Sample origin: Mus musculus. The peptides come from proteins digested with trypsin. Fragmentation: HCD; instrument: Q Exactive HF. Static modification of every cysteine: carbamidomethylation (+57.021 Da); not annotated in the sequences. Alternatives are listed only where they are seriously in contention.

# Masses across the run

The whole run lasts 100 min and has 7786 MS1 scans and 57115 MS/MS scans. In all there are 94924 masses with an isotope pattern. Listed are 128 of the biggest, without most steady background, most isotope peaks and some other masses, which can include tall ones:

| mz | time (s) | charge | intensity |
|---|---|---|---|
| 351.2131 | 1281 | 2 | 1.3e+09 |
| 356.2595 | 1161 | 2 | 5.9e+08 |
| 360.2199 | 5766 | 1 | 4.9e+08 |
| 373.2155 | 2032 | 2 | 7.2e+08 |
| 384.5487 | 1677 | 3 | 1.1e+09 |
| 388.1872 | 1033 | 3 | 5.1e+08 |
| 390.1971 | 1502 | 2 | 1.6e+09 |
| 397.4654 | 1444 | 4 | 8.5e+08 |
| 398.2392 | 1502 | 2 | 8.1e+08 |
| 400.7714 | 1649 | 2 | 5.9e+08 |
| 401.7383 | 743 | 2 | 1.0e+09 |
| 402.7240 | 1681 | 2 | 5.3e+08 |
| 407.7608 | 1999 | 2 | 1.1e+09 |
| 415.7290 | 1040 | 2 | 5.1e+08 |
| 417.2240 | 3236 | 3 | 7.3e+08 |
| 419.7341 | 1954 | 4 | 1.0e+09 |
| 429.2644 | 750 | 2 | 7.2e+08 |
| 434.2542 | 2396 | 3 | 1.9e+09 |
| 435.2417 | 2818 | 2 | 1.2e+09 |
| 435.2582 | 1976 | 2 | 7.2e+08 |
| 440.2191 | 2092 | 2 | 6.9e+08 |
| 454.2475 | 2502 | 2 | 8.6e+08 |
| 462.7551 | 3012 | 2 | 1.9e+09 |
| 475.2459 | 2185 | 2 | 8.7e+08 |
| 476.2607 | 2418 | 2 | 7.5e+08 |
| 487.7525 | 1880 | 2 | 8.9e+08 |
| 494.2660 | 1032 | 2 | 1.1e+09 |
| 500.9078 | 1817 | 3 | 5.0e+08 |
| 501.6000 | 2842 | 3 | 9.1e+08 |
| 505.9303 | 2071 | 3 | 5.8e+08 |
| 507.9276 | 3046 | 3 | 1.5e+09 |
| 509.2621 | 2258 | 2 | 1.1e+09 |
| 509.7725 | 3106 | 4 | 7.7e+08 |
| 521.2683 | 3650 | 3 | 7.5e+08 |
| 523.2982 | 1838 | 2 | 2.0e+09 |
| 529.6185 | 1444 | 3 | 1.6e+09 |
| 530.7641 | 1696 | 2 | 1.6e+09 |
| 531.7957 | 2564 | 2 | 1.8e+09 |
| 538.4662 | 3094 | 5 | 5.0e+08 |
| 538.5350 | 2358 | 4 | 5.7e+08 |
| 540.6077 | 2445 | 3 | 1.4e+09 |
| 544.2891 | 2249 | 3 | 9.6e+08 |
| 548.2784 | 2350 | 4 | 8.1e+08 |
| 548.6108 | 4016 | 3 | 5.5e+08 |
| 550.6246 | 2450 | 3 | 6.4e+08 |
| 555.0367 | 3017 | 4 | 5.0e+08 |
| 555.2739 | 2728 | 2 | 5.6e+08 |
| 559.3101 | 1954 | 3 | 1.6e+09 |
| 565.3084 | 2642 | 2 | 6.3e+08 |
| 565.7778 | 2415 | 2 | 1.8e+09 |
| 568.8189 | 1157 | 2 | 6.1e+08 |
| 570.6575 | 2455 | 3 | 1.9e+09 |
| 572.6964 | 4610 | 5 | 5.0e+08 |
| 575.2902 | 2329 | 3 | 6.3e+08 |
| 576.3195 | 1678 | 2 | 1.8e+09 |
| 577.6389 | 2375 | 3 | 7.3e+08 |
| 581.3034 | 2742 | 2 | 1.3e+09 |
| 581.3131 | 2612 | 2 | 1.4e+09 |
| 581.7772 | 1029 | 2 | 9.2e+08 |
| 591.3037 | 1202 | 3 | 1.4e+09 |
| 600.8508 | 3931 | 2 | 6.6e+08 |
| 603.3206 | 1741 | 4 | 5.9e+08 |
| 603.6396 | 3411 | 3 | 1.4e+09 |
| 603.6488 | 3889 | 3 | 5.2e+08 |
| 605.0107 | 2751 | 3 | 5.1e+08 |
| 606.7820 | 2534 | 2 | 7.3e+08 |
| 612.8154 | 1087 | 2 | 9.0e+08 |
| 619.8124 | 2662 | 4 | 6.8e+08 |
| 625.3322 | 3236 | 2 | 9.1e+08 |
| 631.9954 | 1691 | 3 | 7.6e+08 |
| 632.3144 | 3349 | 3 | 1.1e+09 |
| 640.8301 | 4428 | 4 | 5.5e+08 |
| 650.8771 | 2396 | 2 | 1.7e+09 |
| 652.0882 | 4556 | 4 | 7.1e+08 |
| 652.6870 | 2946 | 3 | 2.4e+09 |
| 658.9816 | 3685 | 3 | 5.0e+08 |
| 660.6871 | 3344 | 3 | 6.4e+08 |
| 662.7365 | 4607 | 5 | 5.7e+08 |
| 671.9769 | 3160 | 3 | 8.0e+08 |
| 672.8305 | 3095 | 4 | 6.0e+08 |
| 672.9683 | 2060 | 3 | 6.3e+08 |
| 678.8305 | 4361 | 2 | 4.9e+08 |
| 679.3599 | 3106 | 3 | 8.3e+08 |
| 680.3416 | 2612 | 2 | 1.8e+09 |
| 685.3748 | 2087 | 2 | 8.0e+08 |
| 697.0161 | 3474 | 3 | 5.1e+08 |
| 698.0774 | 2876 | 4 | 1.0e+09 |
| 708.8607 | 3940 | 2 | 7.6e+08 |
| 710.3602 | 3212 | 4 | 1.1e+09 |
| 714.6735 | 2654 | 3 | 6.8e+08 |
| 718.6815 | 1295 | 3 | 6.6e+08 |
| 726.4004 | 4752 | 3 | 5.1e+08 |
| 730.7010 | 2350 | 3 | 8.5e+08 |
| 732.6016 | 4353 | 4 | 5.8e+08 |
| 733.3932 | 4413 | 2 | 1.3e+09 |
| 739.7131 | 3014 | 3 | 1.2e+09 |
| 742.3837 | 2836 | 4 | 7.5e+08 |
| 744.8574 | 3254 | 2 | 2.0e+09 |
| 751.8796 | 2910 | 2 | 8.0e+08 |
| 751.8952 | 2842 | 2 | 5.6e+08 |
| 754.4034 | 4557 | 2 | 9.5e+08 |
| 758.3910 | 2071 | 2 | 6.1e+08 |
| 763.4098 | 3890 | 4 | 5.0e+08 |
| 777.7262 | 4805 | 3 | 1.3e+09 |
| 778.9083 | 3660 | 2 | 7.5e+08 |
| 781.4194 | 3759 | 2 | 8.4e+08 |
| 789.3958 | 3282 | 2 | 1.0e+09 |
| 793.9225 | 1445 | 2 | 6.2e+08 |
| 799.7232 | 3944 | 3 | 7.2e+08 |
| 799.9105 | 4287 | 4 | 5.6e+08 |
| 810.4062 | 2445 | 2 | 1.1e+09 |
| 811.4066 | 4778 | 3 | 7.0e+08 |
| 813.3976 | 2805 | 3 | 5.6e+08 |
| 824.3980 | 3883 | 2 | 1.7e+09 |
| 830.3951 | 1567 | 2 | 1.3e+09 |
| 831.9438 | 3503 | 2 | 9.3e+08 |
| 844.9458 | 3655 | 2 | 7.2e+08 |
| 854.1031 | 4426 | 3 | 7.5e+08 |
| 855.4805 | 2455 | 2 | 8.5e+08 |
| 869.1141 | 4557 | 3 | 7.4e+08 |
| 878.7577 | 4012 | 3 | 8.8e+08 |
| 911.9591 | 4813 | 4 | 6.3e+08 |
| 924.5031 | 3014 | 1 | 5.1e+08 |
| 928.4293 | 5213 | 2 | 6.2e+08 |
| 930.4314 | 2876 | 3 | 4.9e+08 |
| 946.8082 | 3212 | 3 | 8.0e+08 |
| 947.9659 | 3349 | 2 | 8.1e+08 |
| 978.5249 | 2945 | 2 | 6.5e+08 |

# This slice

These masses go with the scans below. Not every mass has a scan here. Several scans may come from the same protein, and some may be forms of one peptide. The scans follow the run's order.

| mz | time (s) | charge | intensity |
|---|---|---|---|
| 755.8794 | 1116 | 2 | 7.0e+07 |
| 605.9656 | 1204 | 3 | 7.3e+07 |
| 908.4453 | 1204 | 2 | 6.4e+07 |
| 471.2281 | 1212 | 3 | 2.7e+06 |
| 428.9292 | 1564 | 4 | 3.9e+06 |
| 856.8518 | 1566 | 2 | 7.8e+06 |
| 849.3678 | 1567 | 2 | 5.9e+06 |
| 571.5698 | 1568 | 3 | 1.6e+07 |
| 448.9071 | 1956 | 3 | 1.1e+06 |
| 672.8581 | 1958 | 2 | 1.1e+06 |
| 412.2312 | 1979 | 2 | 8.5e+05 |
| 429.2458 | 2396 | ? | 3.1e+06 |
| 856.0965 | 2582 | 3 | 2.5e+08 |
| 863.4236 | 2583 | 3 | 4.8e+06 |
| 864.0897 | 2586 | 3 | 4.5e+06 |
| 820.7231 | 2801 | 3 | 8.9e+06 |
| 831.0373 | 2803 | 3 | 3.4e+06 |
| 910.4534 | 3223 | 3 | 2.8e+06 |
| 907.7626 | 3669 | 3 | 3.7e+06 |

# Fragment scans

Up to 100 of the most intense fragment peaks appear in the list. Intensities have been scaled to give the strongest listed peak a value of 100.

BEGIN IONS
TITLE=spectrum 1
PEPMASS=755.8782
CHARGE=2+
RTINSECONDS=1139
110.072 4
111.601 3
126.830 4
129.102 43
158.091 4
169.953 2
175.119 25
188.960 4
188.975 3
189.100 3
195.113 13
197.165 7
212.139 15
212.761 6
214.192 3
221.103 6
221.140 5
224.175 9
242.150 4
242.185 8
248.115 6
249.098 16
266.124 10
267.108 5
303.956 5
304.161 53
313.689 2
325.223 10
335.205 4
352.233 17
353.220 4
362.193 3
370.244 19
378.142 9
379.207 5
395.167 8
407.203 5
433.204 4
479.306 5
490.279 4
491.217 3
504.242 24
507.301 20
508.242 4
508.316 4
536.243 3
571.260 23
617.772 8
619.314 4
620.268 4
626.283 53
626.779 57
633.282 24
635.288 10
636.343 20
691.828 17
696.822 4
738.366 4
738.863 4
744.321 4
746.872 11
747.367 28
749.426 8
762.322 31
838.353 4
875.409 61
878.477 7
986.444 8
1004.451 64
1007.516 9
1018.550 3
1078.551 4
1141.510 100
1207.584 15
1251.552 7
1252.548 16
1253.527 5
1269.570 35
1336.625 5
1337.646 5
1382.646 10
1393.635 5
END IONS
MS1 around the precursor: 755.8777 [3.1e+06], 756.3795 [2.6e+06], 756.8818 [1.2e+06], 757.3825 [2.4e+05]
Interpreted peaks: y1 = 175.119; y2 = 304.161; y3 = 433.204; y4 = 504.242; y5 = 633.282; y6 = 762.322; y7 = 875.409; y8 = 1004.451; y9 = 1141.510; y9 2+ = 571.260; y10 = 1269.570; y10 2+ = 635.288; y11 = 1382.646; y11 2+ = 691.828; b2 = 242.185; b3 = 370.244; b4 = 507.301; b5 = 636.343; b6 = 749.426; b7 = 878.477; b8 = 1007.516; b9 = 1078.551; b10 = 1207.584; b11 = 1336.625; y1-NH3 = 158.091; y6-H2O = 744.321; y8-H2O = 986.444; y10-H2O = 1251.552; y10-NH3 = 1252.548; y10-H2O 2+ = 626.283; y10-NH3 2+ = 626.779; b2-H2O = 224.175; b3-H2O = 352.233; b3-NH3 = 353.220; b4-NH3 = 490.279; b5-NH3 = 619.314; a2 = 214.192; a4 = 479.306; precursor-H2O 2+ = 746.872; precursor-NH3 2+ = 747.367; internal-IQ = 242.150; internal-HE-H2O = 249.098; internal-QH = 266.124; internal-HE = 267.108; internal-IQH = 379.207; internal-QHE = 395.167; imm H = 110.072
Rank 1: KIQHELEEAEER - 0.50 / KLQHELEEAEER - 0.50

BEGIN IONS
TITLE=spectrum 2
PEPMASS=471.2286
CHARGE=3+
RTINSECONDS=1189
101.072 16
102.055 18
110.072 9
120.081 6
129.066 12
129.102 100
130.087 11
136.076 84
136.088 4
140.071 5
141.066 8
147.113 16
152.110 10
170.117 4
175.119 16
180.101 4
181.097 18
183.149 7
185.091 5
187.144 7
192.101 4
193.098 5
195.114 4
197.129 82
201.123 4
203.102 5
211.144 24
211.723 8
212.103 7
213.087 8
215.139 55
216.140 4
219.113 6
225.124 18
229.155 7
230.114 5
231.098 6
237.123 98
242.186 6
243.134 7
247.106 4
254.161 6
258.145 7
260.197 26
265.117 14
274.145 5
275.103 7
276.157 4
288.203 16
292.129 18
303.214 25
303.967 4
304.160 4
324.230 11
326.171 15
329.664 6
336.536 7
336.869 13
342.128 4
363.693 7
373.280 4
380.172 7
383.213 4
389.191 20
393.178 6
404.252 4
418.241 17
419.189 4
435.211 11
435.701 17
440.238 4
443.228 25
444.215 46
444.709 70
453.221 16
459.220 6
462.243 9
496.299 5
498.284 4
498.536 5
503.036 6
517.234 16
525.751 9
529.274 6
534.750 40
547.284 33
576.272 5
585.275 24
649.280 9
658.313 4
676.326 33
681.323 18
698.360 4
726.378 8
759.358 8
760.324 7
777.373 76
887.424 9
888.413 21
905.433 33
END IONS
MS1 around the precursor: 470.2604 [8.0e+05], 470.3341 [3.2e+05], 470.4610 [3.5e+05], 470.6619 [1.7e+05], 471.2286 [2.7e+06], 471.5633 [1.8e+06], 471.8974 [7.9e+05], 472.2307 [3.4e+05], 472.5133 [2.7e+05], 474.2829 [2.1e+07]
Interpreted peaks: y1 = 147.113; y2 = 303.214; y2 2+ = 152.110; y3 = 418.241; y4 = 547.284; y4 2+ = 274.145; y5 = 676.326; y6 = 777.373; y6 2+ = 389.191; y7 = 905.433; y7 2+ = 453.221; y8 2+ = 534.750; y9 2+ = 585.275; b2 = 243.134; y1-H2O = 129.102; y1-NH3 = 130.087; y4-H2O = 529.274; y5-H2O = 658.313; y5-H2O 2+ = 329.664; y6-H2O = 759.358; y7-H2O = 887.424; y7-NH3 = 888.413; y7-H2O 2+ = 444.215; y7-NH3 2+ = 444.709; y8-H2O 2+ = 525.751; y9-H2O 2+ = 576.272; b2-H2O = 225.124; b3-H2O = 326.171; a1 = 102.055; a2 = 215.139; internal-TE-CO = 203.102; internal-QT-H2O = 212.103; internal-TE-H2O = 213.087; internal-QT = 230.114; internal-TE = 231.098; internal-TY-CO = 237.123; internal-TY-H2O = 247.106; internal-TY = 265.117; internal-YQ = 292.129; internal-TYQ = 393.178; imm Q = 101.072; imm Y = 136.076; a2 M+1 = 216.140
Rank 1: ELTYQTEEDRK - 0.99

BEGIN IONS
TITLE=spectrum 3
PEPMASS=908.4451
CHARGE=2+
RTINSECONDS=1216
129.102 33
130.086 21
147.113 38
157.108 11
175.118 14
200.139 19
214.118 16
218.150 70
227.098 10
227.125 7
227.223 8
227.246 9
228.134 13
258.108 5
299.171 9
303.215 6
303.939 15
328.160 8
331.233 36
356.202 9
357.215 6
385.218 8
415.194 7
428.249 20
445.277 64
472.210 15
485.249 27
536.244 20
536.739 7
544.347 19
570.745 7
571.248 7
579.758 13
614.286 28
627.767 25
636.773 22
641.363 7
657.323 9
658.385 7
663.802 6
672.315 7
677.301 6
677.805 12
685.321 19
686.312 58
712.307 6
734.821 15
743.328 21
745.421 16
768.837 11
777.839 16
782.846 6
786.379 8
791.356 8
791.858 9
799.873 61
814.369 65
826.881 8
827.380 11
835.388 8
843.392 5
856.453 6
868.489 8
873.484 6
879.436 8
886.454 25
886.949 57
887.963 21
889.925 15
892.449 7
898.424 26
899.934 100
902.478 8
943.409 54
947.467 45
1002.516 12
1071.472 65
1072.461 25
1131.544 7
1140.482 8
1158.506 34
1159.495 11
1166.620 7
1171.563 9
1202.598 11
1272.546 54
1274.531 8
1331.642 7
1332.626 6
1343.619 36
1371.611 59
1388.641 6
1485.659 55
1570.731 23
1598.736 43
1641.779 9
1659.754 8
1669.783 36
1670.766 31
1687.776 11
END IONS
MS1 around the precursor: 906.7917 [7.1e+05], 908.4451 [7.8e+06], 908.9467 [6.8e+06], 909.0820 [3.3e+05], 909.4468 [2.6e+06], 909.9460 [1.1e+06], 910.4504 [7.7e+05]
Interpreted peaks: y1 = 147.113; y2 = 218.150; y3 = 331.233; y4 = 445.277; y5 = 544.347; y6 = 658.385; y7 = 745.421; y8 = 873.484; y9 = 1002.516; y10 = 1131.544; y11 = 1202.598; y12 = 1331.642; y15 = 1659.754; b3 = 356.202; b4 = 485.249; b5 = 614.286; b6 = 685.321; b7 = 814.369; b8 = 943.409; b8 2+ = 472.210; b9 = 1071.472; b9 2+ = 536.244; b10 = 1158.506; b10 2+ = 579.758; b11 = 1272.546; b11 2+ = 636.773; b12 = 1371.611; b12 2+ = 686.312; b13 = 1485.659; b13 2+ = 743.328; b14 = 1598.736; b14 2+ = 799.873; b15 = 1669.783; b15 2+ = 835.388; y1-H2O = 129.102; y1-NH3 = 130.086; y2-H2O = 200.139; y4-NH3 = 428.249; y6-NH3 = 641.363; y8-NH3 = 856.453; y12-H2O 2+ = 657.323; y15-H2O = 1641.779; b10-H2O = 1140.482; b10-H2O 2+ = 570.745; b10-NH3 2+ = 571.248; b11-H2O 2+ = 627.767; b12-H2O 2+ = 677.301; b12-NH3 2+ = 677.805; b13-NH3 2+ = 734.821; b14-NH3 2+ = 791.356; b15-NH3 2+ = 826.881; a7 = 786.379; a12 = 1343.619; precursor-NH3 2+ = 899.934; internal-NV = 214.118; internal-NL = 228.134; internal-EQ = 258.108; internal-NLA = 299.171; internal-NVN = 328.160; internal-SNVN = 415.194; b14-NH3 2+ M+1 = 791.858; b15-NH3 2+ M+1 = 827.380
Rank 1: RQAEEAEEQSNVNLAK - 0.99

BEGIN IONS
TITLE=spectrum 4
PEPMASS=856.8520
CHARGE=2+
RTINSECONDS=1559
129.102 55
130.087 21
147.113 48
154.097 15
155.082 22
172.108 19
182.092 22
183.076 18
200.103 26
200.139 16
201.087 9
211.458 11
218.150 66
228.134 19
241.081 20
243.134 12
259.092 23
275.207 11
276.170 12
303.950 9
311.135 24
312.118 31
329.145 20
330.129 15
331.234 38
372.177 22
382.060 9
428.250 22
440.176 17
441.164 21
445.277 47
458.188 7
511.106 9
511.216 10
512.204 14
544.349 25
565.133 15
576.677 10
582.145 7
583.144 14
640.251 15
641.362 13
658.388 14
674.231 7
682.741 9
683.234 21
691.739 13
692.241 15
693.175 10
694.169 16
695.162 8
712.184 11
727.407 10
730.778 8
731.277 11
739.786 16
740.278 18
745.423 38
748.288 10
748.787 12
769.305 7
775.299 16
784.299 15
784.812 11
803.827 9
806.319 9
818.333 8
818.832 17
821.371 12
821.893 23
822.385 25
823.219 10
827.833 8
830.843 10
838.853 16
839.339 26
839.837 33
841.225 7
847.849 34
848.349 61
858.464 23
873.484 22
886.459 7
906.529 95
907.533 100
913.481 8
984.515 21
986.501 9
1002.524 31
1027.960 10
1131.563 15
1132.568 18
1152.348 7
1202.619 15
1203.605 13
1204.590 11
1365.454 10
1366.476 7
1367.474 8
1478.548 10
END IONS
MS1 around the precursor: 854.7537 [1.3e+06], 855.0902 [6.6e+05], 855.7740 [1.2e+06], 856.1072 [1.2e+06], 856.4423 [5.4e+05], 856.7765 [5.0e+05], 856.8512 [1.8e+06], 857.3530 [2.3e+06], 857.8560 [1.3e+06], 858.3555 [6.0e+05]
Against scan 3, this peptide measures about 103.19 Da lighter. The peaks in common include that scan's y4, y5, y6, y7, y8, y9, y10 and y11. Moved by the same mass: that scan's b5 to 511.106 (b4 here), b6 to 582.145 (b5 here).
Interpreted peaks: y1 = 147.113; y2 = 218.150; y3 = 331.234; y4 = 445.277; y5 = 544.349; y6 = 658.388; y7 = 745.423; y8 = 873.484; y9 = 1002.524; y10 = 1131.563; y11 = 1202.619; b2 = 200.103; b3 = 329.145; b4 = 511.106; b5 = 582.145; y1-H2O = 129.102; y1-NH3 = 130.087; y2-H2O = 200.139; y4-NH3 = 428.250; y6-NH3 = 641.362; y7-H2O = 727.407; y9-H2O = 984.515; y13-H2O 2+ = 748.288; y13-NH3 2+ = 748.787; y14-NH3 2+ = 784.299; b2-H2O = 182.092; b2-NH3 = 183.076; b3-H2O = 311.135; b3-NH3 = 312.118; b6-H2O = 693.175; b12-NH3 = 1365.454; a2 = 172.108; precursor-H2O 2+ = 847.849; precursor-NH3 2+ = 848.349; internal-AE = 201.087; internal-NL = 228.134; internal-EE-H2O = 241.081; internal-EE = 259.092; internal-AEE = 330.129; internal-AEEQ = 458.188; y10 M+1 = 1132.568
Rank 1: QAEEAEEQSNVNLAK plus an iron(III) ion in place of three protons (+52.911 Da), site not determined - 0.90

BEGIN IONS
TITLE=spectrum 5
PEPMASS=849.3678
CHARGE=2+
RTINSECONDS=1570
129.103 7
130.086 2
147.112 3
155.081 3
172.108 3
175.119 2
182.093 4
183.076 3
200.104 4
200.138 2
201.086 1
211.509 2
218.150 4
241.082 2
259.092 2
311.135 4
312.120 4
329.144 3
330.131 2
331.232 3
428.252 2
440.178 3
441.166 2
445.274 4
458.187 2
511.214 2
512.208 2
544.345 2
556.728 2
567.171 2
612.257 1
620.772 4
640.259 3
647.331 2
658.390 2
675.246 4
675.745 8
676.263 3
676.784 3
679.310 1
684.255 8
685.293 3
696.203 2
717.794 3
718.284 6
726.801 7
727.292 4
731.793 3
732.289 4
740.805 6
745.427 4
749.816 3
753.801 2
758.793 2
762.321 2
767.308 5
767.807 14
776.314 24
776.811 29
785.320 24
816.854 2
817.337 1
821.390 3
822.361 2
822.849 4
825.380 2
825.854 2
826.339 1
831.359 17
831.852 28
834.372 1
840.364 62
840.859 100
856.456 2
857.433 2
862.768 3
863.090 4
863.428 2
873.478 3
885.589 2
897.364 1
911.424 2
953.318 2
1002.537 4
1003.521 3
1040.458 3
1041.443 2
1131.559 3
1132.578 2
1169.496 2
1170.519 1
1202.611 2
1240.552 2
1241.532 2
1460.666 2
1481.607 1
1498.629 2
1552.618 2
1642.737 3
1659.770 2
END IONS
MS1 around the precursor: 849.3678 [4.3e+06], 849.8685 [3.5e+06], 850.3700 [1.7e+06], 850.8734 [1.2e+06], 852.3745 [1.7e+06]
Interpreted peaks: none
Rank 1: not identified

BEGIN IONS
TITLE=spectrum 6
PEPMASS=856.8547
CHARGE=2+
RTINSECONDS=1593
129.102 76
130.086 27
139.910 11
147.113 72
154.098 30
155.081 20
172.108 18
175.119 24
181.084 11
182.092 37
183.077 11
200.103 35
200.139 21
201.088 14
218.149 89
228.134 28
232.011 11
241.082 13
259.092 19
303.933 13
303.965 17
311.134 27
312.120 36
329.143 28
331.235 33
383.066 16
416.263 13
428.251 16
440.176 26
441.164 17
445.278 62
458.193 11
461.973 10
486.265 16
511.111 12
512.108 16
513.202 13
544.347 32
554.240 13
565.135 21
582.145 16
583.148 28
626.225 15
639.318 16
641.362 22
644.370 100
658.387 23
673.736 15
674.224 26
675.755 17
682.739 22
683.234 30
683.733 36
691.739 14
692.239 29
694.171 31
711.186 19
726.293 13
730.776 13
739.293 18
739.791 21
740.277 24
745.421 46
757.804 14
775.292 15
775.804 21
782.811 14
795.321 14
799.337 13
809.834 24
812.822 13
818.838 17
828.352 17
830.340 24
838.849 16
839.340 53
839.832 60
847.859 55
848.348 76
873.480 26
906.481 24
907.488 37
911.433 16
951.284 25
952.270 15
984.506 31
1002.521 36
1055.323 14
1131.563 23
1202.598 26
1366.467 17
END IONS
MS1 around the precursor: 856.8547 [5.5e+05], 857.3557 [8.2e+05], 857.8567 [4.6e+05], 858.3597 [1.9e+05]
Same precursor as scan 4. Recurring here: that scan's y4, y5, y6, y7, y8, y9, y10 and y11.
Interpreted peaks: y1 = 147.113; y2 = 218.149; y3 = 331.235; y4 = 445.278; y5 = 544.347; y6 = 658.387; y7 = 745.421; y8 = 873.480; y9 = 1002.521; y10 = 1131.563; y11 = 1202.598; b2 = 200.103; b3 = 329.143; b5 = 582.145; b6 = 711.186; b9 = 1055.323; y1-H2O = 129.102; y1-NH3 = 130.086; y2-H2O = 200.139; y4-NH3 = 428.251; y6-NH3 = 641.362; y9-H2O = 984.506; b2-H2O = 182.092; b2-NH3 = 183.077; b3-H2O = 311.134; b3-NH3 = 312.120; a2 = 172.108; precursor-H2O 2+ = 847.859; precursor-NH3 2+ = 848.348
Rank 1: QAEEAEEQSNVNLAK with an iron(III) ion in place of three protons (+52.911 Da); the site is not settled - 0.90

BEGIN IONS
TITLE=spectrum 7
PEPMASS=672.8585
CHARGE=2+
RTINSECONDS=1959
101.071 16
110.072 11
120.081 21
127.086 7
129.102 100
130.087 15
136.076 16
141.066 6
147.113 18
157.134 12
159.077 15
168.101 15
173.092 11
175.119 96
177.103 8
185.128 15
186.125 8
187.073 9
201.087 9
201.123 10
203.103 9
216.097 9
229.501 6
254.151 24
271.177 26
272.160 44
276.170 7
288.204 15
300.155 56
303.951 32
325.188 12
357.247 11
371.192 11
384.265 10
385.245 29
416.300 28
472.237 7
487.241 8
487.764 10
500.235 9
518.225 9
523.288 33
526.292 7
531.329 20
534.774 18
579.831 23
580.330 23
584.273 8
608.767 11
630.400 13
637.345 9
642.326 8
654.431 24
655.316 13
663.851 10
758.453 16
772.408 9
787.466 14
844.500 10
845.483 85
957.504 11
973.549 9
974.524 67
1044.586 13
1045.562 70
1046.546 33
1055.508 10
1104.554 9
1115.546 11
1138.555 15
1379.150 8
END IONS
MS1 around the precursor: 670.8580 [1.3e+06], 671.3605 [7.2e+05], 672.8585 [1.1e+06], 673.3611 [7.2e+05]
Interpreted peaks: y1 = 175.119; y2 = 288.204; y3 = 416.300; y4 = 531.329; y5 = 630.400; y6 = 758.453; y7 = 845.483; y8 = 974.524; y8 2+ = 487.764; y9 = 1045.562; y9 2+ = 523.288; y10 2+ = 579.831; y11 2+ = 637.345; b2 = 187.073; b3 = 300.155; b4 = 371.192; b5 = 500.235; y2-NH3 = 271.177; y8-NH3 = 957.504; a2 = 159.077; a3 = 272.160; a5 = 472.237; precursor-H2O 2+ = 663.851; internal-IA-CO = 157.134; internal-AE-CO = 173.092; internal-IA = 185.128; internal-AE = 201.087; internal-SQ = 216.097; imm Q = 101.071; y10 2+ M+1 = 580.330
Rank 1: ADIAESQVN(deam)KLR - 0.99

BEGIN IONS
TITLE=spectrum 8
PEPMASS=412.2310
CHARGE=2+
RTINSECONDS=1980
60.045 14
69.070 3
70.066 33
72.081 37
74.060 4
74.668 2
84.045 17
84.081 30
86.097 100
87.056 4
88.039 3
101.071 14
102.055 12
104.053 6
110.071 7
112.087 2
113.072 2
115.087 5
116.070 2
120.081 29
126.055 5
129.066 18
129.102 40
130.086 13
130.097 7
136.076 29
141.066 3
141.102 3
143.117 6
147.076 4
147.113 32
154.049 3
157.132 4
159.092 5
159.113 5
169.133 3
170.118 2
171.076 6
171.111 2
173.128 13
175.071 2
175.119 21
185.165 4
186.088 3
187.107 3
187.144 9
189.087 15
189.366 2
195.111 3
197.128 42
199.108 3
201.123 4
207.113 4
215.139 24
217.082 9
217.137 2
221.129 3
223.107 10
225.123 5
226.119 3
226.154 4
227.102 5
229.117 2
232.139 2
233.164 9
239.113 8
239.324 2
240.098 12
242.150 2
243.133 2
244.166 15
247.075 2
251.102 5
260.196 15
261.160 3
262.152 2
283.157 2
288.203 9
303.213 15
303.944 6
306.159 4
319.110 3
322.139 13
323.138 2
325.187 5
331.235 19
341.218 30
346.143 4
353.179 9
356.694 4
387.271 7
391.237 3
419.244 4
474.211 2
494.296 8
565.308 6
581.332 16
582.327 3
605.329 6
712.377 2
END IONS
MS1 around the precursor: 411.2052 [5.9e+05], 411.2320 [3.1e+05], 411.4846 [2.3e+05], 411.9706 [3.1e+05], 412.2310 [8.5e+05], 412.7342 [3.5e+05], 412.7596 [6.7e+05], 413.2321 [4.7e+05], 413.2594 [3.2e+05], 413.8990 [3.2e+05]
Interpreted peaks: y1 = 147.113; y2 = 260.196; y3 = 331.235; y4 = 494.296; y5 = 581.332; b2 = 243.133; y1-H2O = 129.102; y1-NH3 = 130.086; b2-H2O = 225.123; a1 = 102.055; a2 = 215.139; internal-SYA = 322.139; imm S = 60.045; imm E-H2O = 84.045; imm K-NH3 = 84.081; imm L/I = 86.097; imm Y = 136.076
Rank 1: EISYAIK - 0.80

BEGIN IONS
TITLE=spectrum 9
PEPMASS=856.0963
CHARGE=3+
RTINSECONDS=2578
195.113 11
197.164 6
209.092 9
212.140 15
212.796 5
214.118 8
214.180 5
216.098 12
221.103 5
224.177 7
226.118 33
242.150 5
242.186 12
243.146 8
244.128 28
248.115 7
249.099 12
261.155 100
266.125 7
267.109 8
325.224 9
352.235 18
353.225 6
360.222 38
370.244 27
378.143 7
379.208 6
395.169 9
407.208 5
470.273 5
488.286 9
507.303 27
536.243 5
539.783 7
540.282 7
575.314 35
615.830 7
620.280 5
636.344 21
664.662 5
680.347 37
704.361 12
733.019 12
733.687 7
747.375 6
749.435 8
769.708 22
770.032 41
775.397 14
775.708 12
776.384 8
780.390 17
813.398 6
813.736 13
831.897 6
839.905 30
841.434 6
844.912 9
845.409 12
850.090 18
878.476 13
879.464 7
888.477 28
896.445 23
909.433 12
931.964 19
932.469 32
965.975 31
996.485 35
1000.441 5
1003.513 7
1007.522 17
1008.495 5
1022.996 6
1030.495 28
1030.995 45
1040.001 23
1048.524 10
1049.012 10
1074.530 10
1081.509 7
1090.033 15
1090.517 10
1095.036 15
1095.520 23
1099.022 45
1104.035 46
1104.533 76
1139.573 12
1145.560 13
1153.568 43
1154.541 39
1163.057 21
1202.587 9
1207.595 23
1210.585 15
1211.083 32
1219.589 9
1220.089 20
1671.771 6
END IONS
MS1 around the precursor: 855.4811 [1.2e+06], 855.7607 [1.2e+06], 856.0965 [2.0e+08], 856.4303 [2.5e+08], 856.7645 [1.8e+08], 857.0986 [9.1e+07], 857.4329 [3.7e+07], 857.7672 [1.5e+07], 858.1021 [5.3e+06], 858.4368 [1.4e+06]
Interpreted peaks: y2 = 261.155; y3 = 360.222; y4 = 488.286; y5 = 575.314; y6 = 704.361; y7 = 775.397; y8 = 888.477; y9 = 1003.513; y10 = 1074.530; y11 2+ = 615.830; y12 2+ = 680.347; y14 2+ = 780.390; y15 2+ = 844.912; y16 2+ = 909.433; y17 2+ = 965.975; y18 2+ = 1030.495; y19 2+ = 1099.022; y19 3+ = 733.019; y20 2+ = 1163.057; y20 3+ = 775.708; y21 2+ = 1219.589; y21 3+ = 813.398; b2 = 242.186; b3 = 370.244; b4 = 507.303; b5 = 636.344; b6 = 749.435; b7 = 878.476; b8 = 1007.522; b9 2+ = 539.783; b10 = 1207.595; b14 2+ = 839.905; b15 2+ = 896.445; b16 2+ = 931.964; b17 2+ = 996.485; b18 2+ = 1040.001; b19 2+ = 1104.035; b20 2+ = 1153.568; b21 2+ = 1210.585; y2-H2O = 243.146; y2-NH3 = 244.128; y4-H2O = 470.273; y15-NH3 = 1671.771; y19-H2O 2+ = 1090.033; y19-NH3 2+ = 1090.517; y20-NH3 2+ = 1154.541; y21-NH3 2+ = 1211.083; b2-H2O = 224.177; b3-H2O = 352.235; b3-NH3 = 353.225; b18-H2O 2+ = 1030.995; b19-H2O 2+ = 1095.036; b19-NH3 2+ = 1095.520; precursor-H2O 3+ = 850.090; internal-VN = 214.118; internal-SQ = 216.098; internal-IQ = 242.150; internal-HE-H2O = 249.099; internal-QH = 266.125; internal-HE = 267.109; internal-IQH = 379.208; internal-QHE = 395.169; b9 2+ M+1 = 540.282; y21 3+ M+1 = 813.736; y15 2+ M+1 = 845.409; b16 2+ M+1 = 932.469; b19 2+ M+1 = 1104.533; y21 2+ M+1 = 1220.089
Rank 1: KIQHELEEAEERADIAESQVNK - 0.50 / KLQHELEEAEERADIAESQVNK - 0.50

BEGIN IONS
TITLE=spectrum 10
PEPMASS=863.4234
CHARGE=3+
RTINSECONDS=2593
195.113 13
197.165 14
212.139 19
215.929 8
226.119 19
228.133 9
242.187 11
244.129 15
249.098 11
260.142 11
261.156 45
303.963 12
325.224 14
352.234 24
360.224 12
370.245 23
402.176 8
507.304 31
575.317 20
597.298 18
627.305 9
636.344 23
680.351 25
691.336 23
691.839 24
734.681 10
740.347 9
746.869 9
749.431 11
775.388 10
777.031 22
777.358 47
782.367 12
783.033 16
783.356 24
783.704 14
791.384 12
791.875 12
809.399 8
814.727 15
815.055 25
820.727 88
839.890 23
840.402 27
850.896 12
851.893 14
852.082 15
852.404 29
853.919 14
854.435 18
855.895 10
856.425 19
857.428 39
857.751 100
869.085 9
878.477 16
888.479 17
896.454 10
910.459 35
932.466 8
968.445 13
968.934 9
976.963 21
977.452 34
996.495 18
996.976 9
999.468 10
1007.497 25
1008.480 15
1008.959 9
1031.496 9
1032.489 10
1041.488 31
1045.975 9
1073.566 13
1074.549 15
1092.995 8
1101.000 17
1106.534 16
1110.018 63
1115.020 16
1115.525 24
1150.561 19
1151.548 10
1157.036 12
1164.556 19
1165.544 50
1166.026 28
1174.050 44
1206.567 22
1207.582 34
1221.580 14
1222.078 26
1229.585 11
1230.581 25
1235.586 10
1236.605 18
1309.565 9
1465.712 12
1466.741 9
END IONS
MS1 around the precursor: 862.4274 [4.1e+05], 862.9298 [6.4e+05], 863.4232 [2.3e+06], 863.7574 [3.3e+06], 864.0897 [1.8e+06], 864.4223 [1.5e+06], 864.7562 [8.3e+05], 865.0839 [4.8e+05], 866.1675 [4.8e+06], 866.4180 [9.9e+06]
Interpreted peaks: y2 = 261.156; y3 = 360.224; y5 = 575.317; y7 = 775.388; y8 = 888.479; y10 = 1074.549; y12 2+ = 691.336; y14 2+ = 791.384; y15 2+ = 855.895; y17 2+ = 976.963; y18 2+ = 1041.488; y19 2+ = 1110.018; y19 3+ = 740.347; y20 2+ = 1174.050; y20 3+ = 783.033; y21 2+ = 1230.581; y21 3+ = 820.727; b2 = 242.187; b3 = 370.245; b4 = 507.304; b5 = 636.344; b6 = 749.431; b7 = 878.477; b8 = 1007.497; b10 = 1207.582; b14 2+ = 850.896; b19 2+ = 1115.020; b20 2+ = 1164.556; b21 2+ = 1221.580; y2-NH3 = 244.129; y14-H2O 2+ = 782.367; y17-NH3 2+ = 968.445; y18-H2O 2+ = 1032.489; y19-H2O 2+ = 1101.000; y20-NH3 2+ = 1165.544; y21-NH3 2+ = 1222.078; b3-H2O = 352.234; precursor-H2O 3+ = 857.428; precursor-NH3 3+ = 857.751; internal-QV = 228.133; y12 2+ M+1 = 691.839; b19 2+ M+1 = 1115.525
Rank 1: KIQHELEEAEERADIAESQVNK + a sodium ion in place of a proton (+21.982 Da) (site open) - 0.45 / KLQHELEEAEERADIAESQVNK, carrying a sodium ion in place of a proton (+21.982 Da) at an undetermined site - 0.45

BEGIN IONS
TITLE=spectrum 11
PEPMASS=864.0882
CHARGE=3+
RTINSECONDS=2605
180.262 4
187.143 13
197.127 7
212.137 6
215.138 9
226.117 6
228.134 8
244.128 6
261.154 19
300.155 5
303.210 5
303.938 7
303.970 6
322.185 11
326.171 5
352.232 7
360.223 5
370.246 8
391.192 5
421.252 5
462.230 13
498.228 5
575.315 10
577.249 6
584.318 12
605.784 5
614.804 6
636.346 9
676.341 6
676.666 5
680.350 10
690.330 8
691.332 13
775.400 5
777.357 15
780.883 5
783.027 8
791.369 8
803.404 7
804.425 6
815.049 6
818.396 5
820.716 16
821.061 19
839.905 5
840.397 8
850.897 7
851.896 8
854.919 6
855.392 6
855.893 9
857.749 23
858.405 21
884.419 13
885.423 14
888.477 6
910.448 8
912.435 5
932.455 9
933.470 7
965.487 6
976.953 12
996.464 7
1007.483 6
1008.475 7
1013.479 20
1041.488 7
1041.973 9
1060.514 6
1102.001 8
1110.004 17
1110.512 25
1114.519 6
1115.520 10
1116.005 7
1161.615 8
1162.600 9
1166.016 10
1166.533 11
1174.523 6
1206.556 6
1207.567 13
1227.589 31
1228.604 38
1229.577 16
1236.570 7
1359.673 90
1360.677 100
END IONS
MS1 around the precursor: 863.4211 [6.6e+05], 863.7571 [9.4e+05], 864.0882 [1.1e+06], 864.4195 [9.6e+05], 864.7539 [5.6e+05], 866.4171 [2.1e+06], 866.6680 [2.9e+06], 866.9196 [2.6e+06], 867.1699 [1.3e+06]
Interpreted peaks: y2 = 261.154; y3 = 360.223; y5 = 575.315; y7 = 775.400; y8 = 888.477; y12 = 1359.673; y12 2+ = 680.350; b3 = 370.246; b5 = 636.346; b14 2+ = 851.896; b17 2+ = 1008.475; b19 2+ = 1116.005; y2-NH3 = 244.128; y19-H2O 2+ = 1102.001; y20-H2O 2+ = 1166.016; y20-NH3 2+ = 1166.533; b3-H2O = 352.232; b7-H2O = 884.419; b8-H2O = 1013.479; precursor-NH3 3+ = 858.405; internal-ADI = 300.155; b7-H2O M+1 = 885.423; y12 M+1 = 1360.677
Rank 1: KIQHELEEAEERADIAESQVNK plus an aluminium ion in place of three protons (+23.958 Da), site not determined - 0.20 / KLQHELEEAEERADIAESQVNK with an aluminium ion in place of three protons (+23.958 Da); the site is not settled - 0.20

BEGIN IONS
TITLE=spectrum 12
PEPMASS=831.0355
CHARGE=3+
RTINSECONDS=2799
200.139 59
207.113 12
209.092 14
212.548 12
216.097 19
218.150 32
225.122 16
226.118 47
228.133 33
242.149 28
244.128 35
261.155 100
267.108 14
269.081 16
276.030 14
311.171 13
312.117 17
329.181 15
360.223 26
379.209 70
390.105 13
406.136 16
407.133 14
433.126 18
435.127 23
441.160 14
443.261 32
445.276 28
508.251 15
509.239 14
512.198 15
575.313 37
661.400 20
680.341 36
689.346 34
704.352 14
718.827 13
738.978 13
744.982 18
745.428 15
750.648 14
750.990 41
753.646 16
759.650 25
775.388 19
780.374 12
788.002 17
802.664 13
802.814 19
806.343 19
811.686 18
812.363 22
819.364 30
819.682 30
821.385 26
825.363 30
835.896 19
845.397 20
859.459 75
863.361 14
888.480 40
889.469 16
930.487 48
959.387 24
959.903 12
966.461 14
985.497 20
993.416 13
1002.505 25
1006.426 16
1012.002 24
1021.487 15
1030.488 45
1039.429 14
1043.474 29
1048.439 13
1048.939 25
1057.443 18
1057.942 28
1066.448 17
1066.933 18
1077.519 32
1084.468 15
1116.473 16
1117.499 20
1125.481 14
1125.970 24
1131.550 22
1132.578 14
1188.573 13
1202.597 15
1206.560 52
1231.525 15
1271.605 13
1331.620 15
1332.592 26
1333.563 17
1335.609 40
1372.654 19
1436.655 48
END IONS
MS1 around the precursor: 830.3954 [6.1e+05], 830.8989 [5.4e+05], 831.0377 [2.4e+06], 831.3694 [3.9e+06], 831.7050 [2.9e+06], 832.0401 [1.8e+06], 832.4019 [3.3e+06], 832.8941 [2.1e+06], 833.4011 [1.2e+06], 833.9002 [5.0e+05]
Interpreted peaks: y2 = 261.155; y3 = 360.223; y5 = 575.313; y6 = 704.352; y7 = 775.388; y8 = 888.480; y12 2+ = 680.341; y14 2+ = 780.374; y19 2+ = 1125.481; y19 3+ = 750.648; b2 = 242.149; b3 = 379.209; b4 = 508.251; b5 2+ = 311.171; b18 2+ = 1066.448; y2-NH3 = 244.128; y9-H2O = 985.497; y15-H2O 2+ = 835.896; y18-NH3 2+ = 1048.439; y19-H2O 2+ = 1116.473; b2-NH3 = 225.122; b17-H2O 2+ = 993.416; b18-H2O 2+ = 1057.443; b18-NH3 2+ = 1057.942; precursor-NH3 3+ = 825.363; y18-NH3 2+ M+1 = 1048.939
Rank 1: IQHELEEAEERADIAESQVNK with an iron(III) ion in place of three protons (+52.911 Da) (unlocalised) - 0.45 / LQHELEEAEERADIAESQVNK, carrying an iron(III) ion in place of three protons (+52.911 Da) at an undetermined site - 0.45

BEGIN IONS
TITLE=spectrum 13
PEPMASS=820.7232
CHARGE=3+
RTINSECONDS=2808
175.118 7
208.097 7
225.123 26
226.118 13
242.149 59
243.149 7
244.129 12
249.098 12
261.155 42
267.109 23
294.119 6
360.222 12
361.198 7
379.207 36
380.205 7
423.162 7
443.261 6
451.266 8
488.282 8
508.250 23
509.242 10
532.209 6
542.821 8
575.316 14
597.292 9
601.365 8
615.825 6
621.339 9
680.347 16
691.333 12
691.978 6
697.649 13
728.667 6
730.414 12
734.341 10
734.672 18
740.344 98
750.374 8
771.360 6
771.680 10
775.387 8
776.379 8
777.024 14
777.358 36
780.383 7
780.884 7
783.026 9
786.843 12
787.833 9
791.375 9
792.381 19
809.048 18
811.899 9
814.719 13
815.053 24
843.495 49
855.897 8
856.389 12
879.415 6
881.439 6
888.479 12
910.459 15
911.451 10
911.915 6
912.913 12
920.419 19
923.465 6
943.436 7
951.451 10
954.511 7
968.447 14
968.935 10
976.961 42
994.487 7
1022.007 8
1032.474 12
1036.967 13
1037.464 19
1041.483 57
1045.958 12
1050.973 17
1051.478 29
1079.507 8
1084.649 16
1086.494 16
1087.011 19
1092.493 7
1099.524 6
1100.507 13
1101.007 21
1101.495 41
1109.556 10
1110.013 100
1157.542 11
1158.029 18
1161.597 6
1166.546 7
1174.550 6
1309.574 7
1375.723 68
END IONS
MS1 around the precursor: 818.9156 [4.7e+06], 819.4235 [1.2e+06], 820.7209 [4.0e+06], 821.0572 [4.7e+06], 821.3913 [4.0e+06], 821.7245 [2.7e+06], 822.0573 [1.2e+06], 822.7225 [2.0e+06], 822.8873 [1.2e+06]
Interpreted peaks: none
Rank 1: none found

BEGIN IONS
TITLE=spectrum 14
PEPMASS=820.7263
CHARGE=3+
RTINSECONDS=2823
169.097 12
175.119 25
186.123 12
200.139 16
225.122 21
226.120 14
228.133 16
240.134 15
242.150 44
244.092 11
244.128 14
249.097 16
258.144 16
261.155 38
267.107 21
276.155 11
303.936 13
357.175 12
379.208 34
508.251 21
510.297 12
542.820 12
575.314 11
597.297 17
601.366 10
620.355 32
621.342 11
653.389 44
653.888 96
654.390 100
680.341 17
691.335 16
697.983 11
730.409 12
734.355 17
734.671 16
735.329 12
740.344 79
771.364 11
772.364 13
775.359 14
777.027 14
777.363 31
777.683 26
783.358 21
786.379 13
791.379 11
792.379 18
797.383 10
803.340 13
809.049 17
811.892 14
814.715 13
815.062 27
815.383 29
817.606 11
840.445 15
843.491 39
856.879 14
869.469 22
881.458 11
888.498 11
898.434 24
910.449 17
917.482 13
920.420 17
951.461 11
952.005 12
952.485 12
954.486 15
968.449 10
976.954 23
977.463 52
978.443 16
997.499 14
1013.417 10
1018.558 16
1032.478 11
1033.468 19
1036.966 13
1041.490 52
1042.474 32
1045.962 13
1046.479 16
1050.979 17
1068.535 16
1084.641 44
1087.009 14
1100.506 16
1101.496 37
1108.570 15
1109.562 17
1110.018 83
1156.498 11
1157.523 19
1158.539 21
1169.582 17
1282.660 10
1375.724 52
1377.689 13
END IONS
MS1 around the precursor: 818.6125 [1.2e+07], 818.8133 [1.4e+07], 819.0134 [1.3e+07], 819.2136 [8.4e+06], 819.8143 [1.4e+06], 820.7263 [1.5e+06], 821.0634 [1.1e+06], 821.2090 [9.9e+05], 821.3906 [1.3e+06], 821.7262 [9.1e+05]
Interpreted peaks: y2 = 261.155; y5 = 575.314; y7 = 797.383; y8 = 910.449; y12 2+ = 691.335; y14 2+ = 791.379; y16 2+ = 920.420; y17 2+ = 976.954; y18 2+ = 1041.490; y19 2+ = 1110.018; y19 3+ = 740.344; b2 = 242.150; b3 = 379.208; b4 = 508.251; b5 = 621.342; b18 2+ = 1050.979; b19 2+ = 1100.506; b20 2+ = 1157.523; y2-NH3 = 244.128; y17-NH3 2+ = 968.449; y18-H2O 2+ = 1032.478; y19-NH3 2+ = 1101.496; b2-NH3 = 225.122; b17-NH3 2+ = 978.443; b18-NH3 2+ = 1042.474; precursor-H2O 3+ = 814.715; precursor-NH3 3+ = 815.062; y17 2+ M+1 = 977.463
Rank 1: IQHELEEAEERADIAESQVNK with a sodium ion in place of a proton (+21.982 Da) (unlocalised) - 0.45 / LQHELEEAEERADIAESQVNK, carrying a sodium ion in place of a proton (+21.982 Da) at an undetermined site - 0.45

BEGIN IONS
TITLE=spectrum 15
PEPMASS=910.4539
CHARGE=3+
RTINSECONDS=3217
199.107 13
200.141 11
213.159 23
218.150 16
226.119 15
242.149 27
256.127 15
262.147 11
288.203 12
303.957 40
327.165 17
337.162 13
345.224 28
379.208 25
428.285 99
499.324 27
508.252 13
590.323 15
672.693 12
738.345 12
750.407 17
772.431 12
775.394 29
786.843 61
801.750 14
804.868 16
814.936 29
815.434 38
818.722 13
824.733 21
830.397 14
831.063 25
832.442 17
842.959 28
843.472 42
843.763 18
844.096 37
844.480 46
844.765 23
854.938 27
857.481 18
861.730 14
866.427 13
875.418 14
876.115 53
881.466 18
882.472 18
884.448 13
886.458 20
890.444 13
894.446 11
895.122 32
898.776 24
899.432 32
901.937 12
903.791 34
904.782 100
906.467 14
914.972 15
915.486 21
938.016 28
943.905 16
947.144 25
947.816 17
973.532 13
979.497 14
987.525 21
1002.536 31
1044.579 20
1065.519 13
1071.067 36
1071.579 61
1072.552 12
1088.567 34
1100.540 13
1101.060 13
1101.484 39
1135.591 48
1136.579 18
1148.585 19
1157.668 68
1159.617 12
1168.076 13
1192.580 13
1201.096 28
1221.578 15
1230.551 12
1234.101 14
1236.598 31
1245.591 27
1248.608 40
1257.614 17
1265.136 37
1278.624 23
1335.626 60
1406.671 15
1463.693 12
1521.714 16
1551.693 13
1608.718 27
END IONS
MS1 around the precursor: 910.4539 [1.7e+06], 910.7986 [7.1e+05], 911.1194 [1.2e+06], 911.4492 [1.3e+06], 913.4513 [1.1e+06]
Interpreted peaks: y2 = 288.203; y8 = 973.532; y9 = 1044.579; y10 = 1157.668; y13 2+ = 750.407; y14 2+ = 814.936; y16 2+ = 914.972; y17 2+ = 979.497; b2 = 242.149; b3 = 379.208; b4 = 508.252; b9 = 1101.484; b13 2+ = 786.843; b21 2+ = 1221.578; y3-NH3 2+ = 200.141; y16-NH3 2+ = 906.467; precursor-NH3 3+ = 904.782; y14 2+ M+1 = 815.434
Rank 1: IQHELEEAEERADIAESQVNKLR plus a sodium ion in place of a proton (+21.982 Da), site not determined - 0.45 / LQHELEEAEERADIAESQVNKLR + a sodium ion in place of a proton (+21.982 Da) (site open) - 0.45

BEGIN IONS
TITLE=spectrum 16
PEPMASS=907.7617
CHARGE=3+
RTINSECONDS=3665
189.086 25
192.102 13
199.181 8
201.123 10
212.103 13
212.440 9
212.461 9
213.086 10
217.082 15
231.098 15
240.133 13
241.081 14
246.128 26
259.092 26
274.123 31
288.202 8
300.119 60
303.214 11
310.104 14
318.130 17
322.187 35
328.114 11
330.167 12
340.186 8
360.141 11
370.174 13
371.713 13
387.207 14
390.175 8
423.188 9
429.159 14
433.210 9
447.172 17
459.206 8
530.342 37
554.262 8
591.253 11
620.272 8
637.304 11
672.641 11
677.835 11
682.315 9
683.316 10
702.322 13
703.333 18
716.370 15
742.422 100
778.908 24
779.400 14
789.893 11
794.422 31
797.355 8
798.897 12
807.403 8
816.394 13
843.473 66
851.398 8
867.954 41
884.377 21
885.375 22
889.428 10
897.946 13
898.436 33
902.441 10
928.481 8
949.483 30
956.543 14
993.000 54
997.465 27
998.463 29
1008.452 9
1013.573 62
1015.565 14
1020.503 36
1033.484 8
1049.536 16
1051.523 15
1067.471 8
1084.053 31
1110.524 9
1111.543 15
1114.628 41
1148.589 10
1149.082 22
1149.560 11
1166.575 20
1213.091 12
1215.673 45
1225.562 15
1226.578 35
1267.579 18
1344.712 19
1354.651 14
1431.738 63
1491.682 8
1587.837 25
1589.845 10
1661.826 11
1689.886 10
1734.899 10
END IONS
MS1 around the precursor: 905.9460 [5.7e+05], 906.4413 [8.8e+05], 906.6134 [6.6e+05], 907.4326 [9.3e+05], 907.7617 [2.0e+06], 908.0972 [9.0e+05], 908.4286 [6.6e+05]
Interpreted peaks: none
Rank 1: no reliable match

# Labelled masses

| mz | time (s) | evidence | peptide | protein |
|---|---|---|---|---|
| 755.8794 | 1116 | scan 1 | KIQHELEEAEER (I or L uncertain) | Myh4 (or a close relative) |
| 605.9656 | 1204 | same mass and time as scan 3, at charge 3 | RQAEEAEEQSNVNLAK | Myh4 (or a close relative) |
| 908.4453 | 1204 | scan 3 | RQAEEAEEQSNVNLAK | Myh4 (or a close relative) |
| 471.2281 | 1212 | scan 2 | ELTYQTEEDRK | Myh4 (or a close relative) |
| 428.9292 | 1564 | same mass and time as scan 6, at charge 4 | QAEEAEEQSNVNLAK + an iron(III) ion in place of three protons (+52.911 Da) (site open) | Myh4 (or a close relative) |
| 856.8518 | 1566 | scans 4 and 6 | QAEEAEEQSNVNLAK with an iron(III) ion in place of three protons (+52.911 Da) (unlocalised) | Myh4 (or a close relative) |
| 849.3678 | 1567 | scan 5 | unknown | - |
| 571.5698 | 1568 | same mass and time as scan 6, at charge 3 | QAEEAEEQSNVNLAK, carrying an iron(III) ion in place of three protons (+52.911 Da) at an undetermined site | Myh4 (or a close relative) |
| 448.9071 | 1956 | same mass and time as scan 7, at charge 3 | ADIAESQVN(deam)KLR | Myh4 (or a close relative) |
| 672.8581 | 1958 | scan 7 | ADIAESQVN(deam)KLR | Myh4 (or a close relative) |
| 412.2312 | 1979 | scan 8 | EISYAIK (uncertain) | Dnm1 (or a close relative), if the peptide is right |
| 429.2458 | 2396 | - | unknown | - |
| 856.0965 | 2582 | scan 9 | KIQHELEEAEERADIAESQVNK (I or L uncertain) | Myh4 (or a close relative) |
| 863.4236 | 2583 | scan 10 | KIQHELEEAEERADIAESQVNK + a sodium ion in place of a proton (+21.982 Da) (site open) (I or L uncertain) | Myh4 (or a close relative) |
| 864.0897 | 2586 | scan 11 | KIQHELEEAEERADIAESQVNK with an aluminium ion in place of three protons (+23.958 Da) (unlocalised) (only a guess) | Myh4 (or a close relative), if the peptide is right |
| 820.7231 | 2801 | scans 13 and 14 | IQHELEEAEERADIAESQVNK plus a sodium ion in place of a proton (+21.982 Da), site not determined (I or L uncertain) | Myh4 (or a close relative) |
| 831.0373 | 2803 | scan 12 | IQHELEEAEERADIAESQVNK, carrying an iron(III) ion in place of three protons (+52.911 Da) at an undetermined site (I or L uncertain) | Myh4 (or a close relative) |
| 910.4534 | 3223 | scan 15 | IQHELEEAEERADIAESQVNKLR with a sodium ion in place of a proton (+21.982 Da); the site is not settled (I or L uncertain) | Myh4 (or a close relative) |
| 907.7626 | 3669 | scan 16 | unknown | - |

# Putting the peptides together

- Scans 1, 2, 3, 4, 6, 7, 9, 10, 12, 14 and 15: 8 peptides of Myosin-4 (Myh4, Q5SX39). These scans cover residues 1853-1863, 1884-1899 and 1902-1925 of its 1939 residues. Each could also come from a close relative. Scan 11 may belong here too.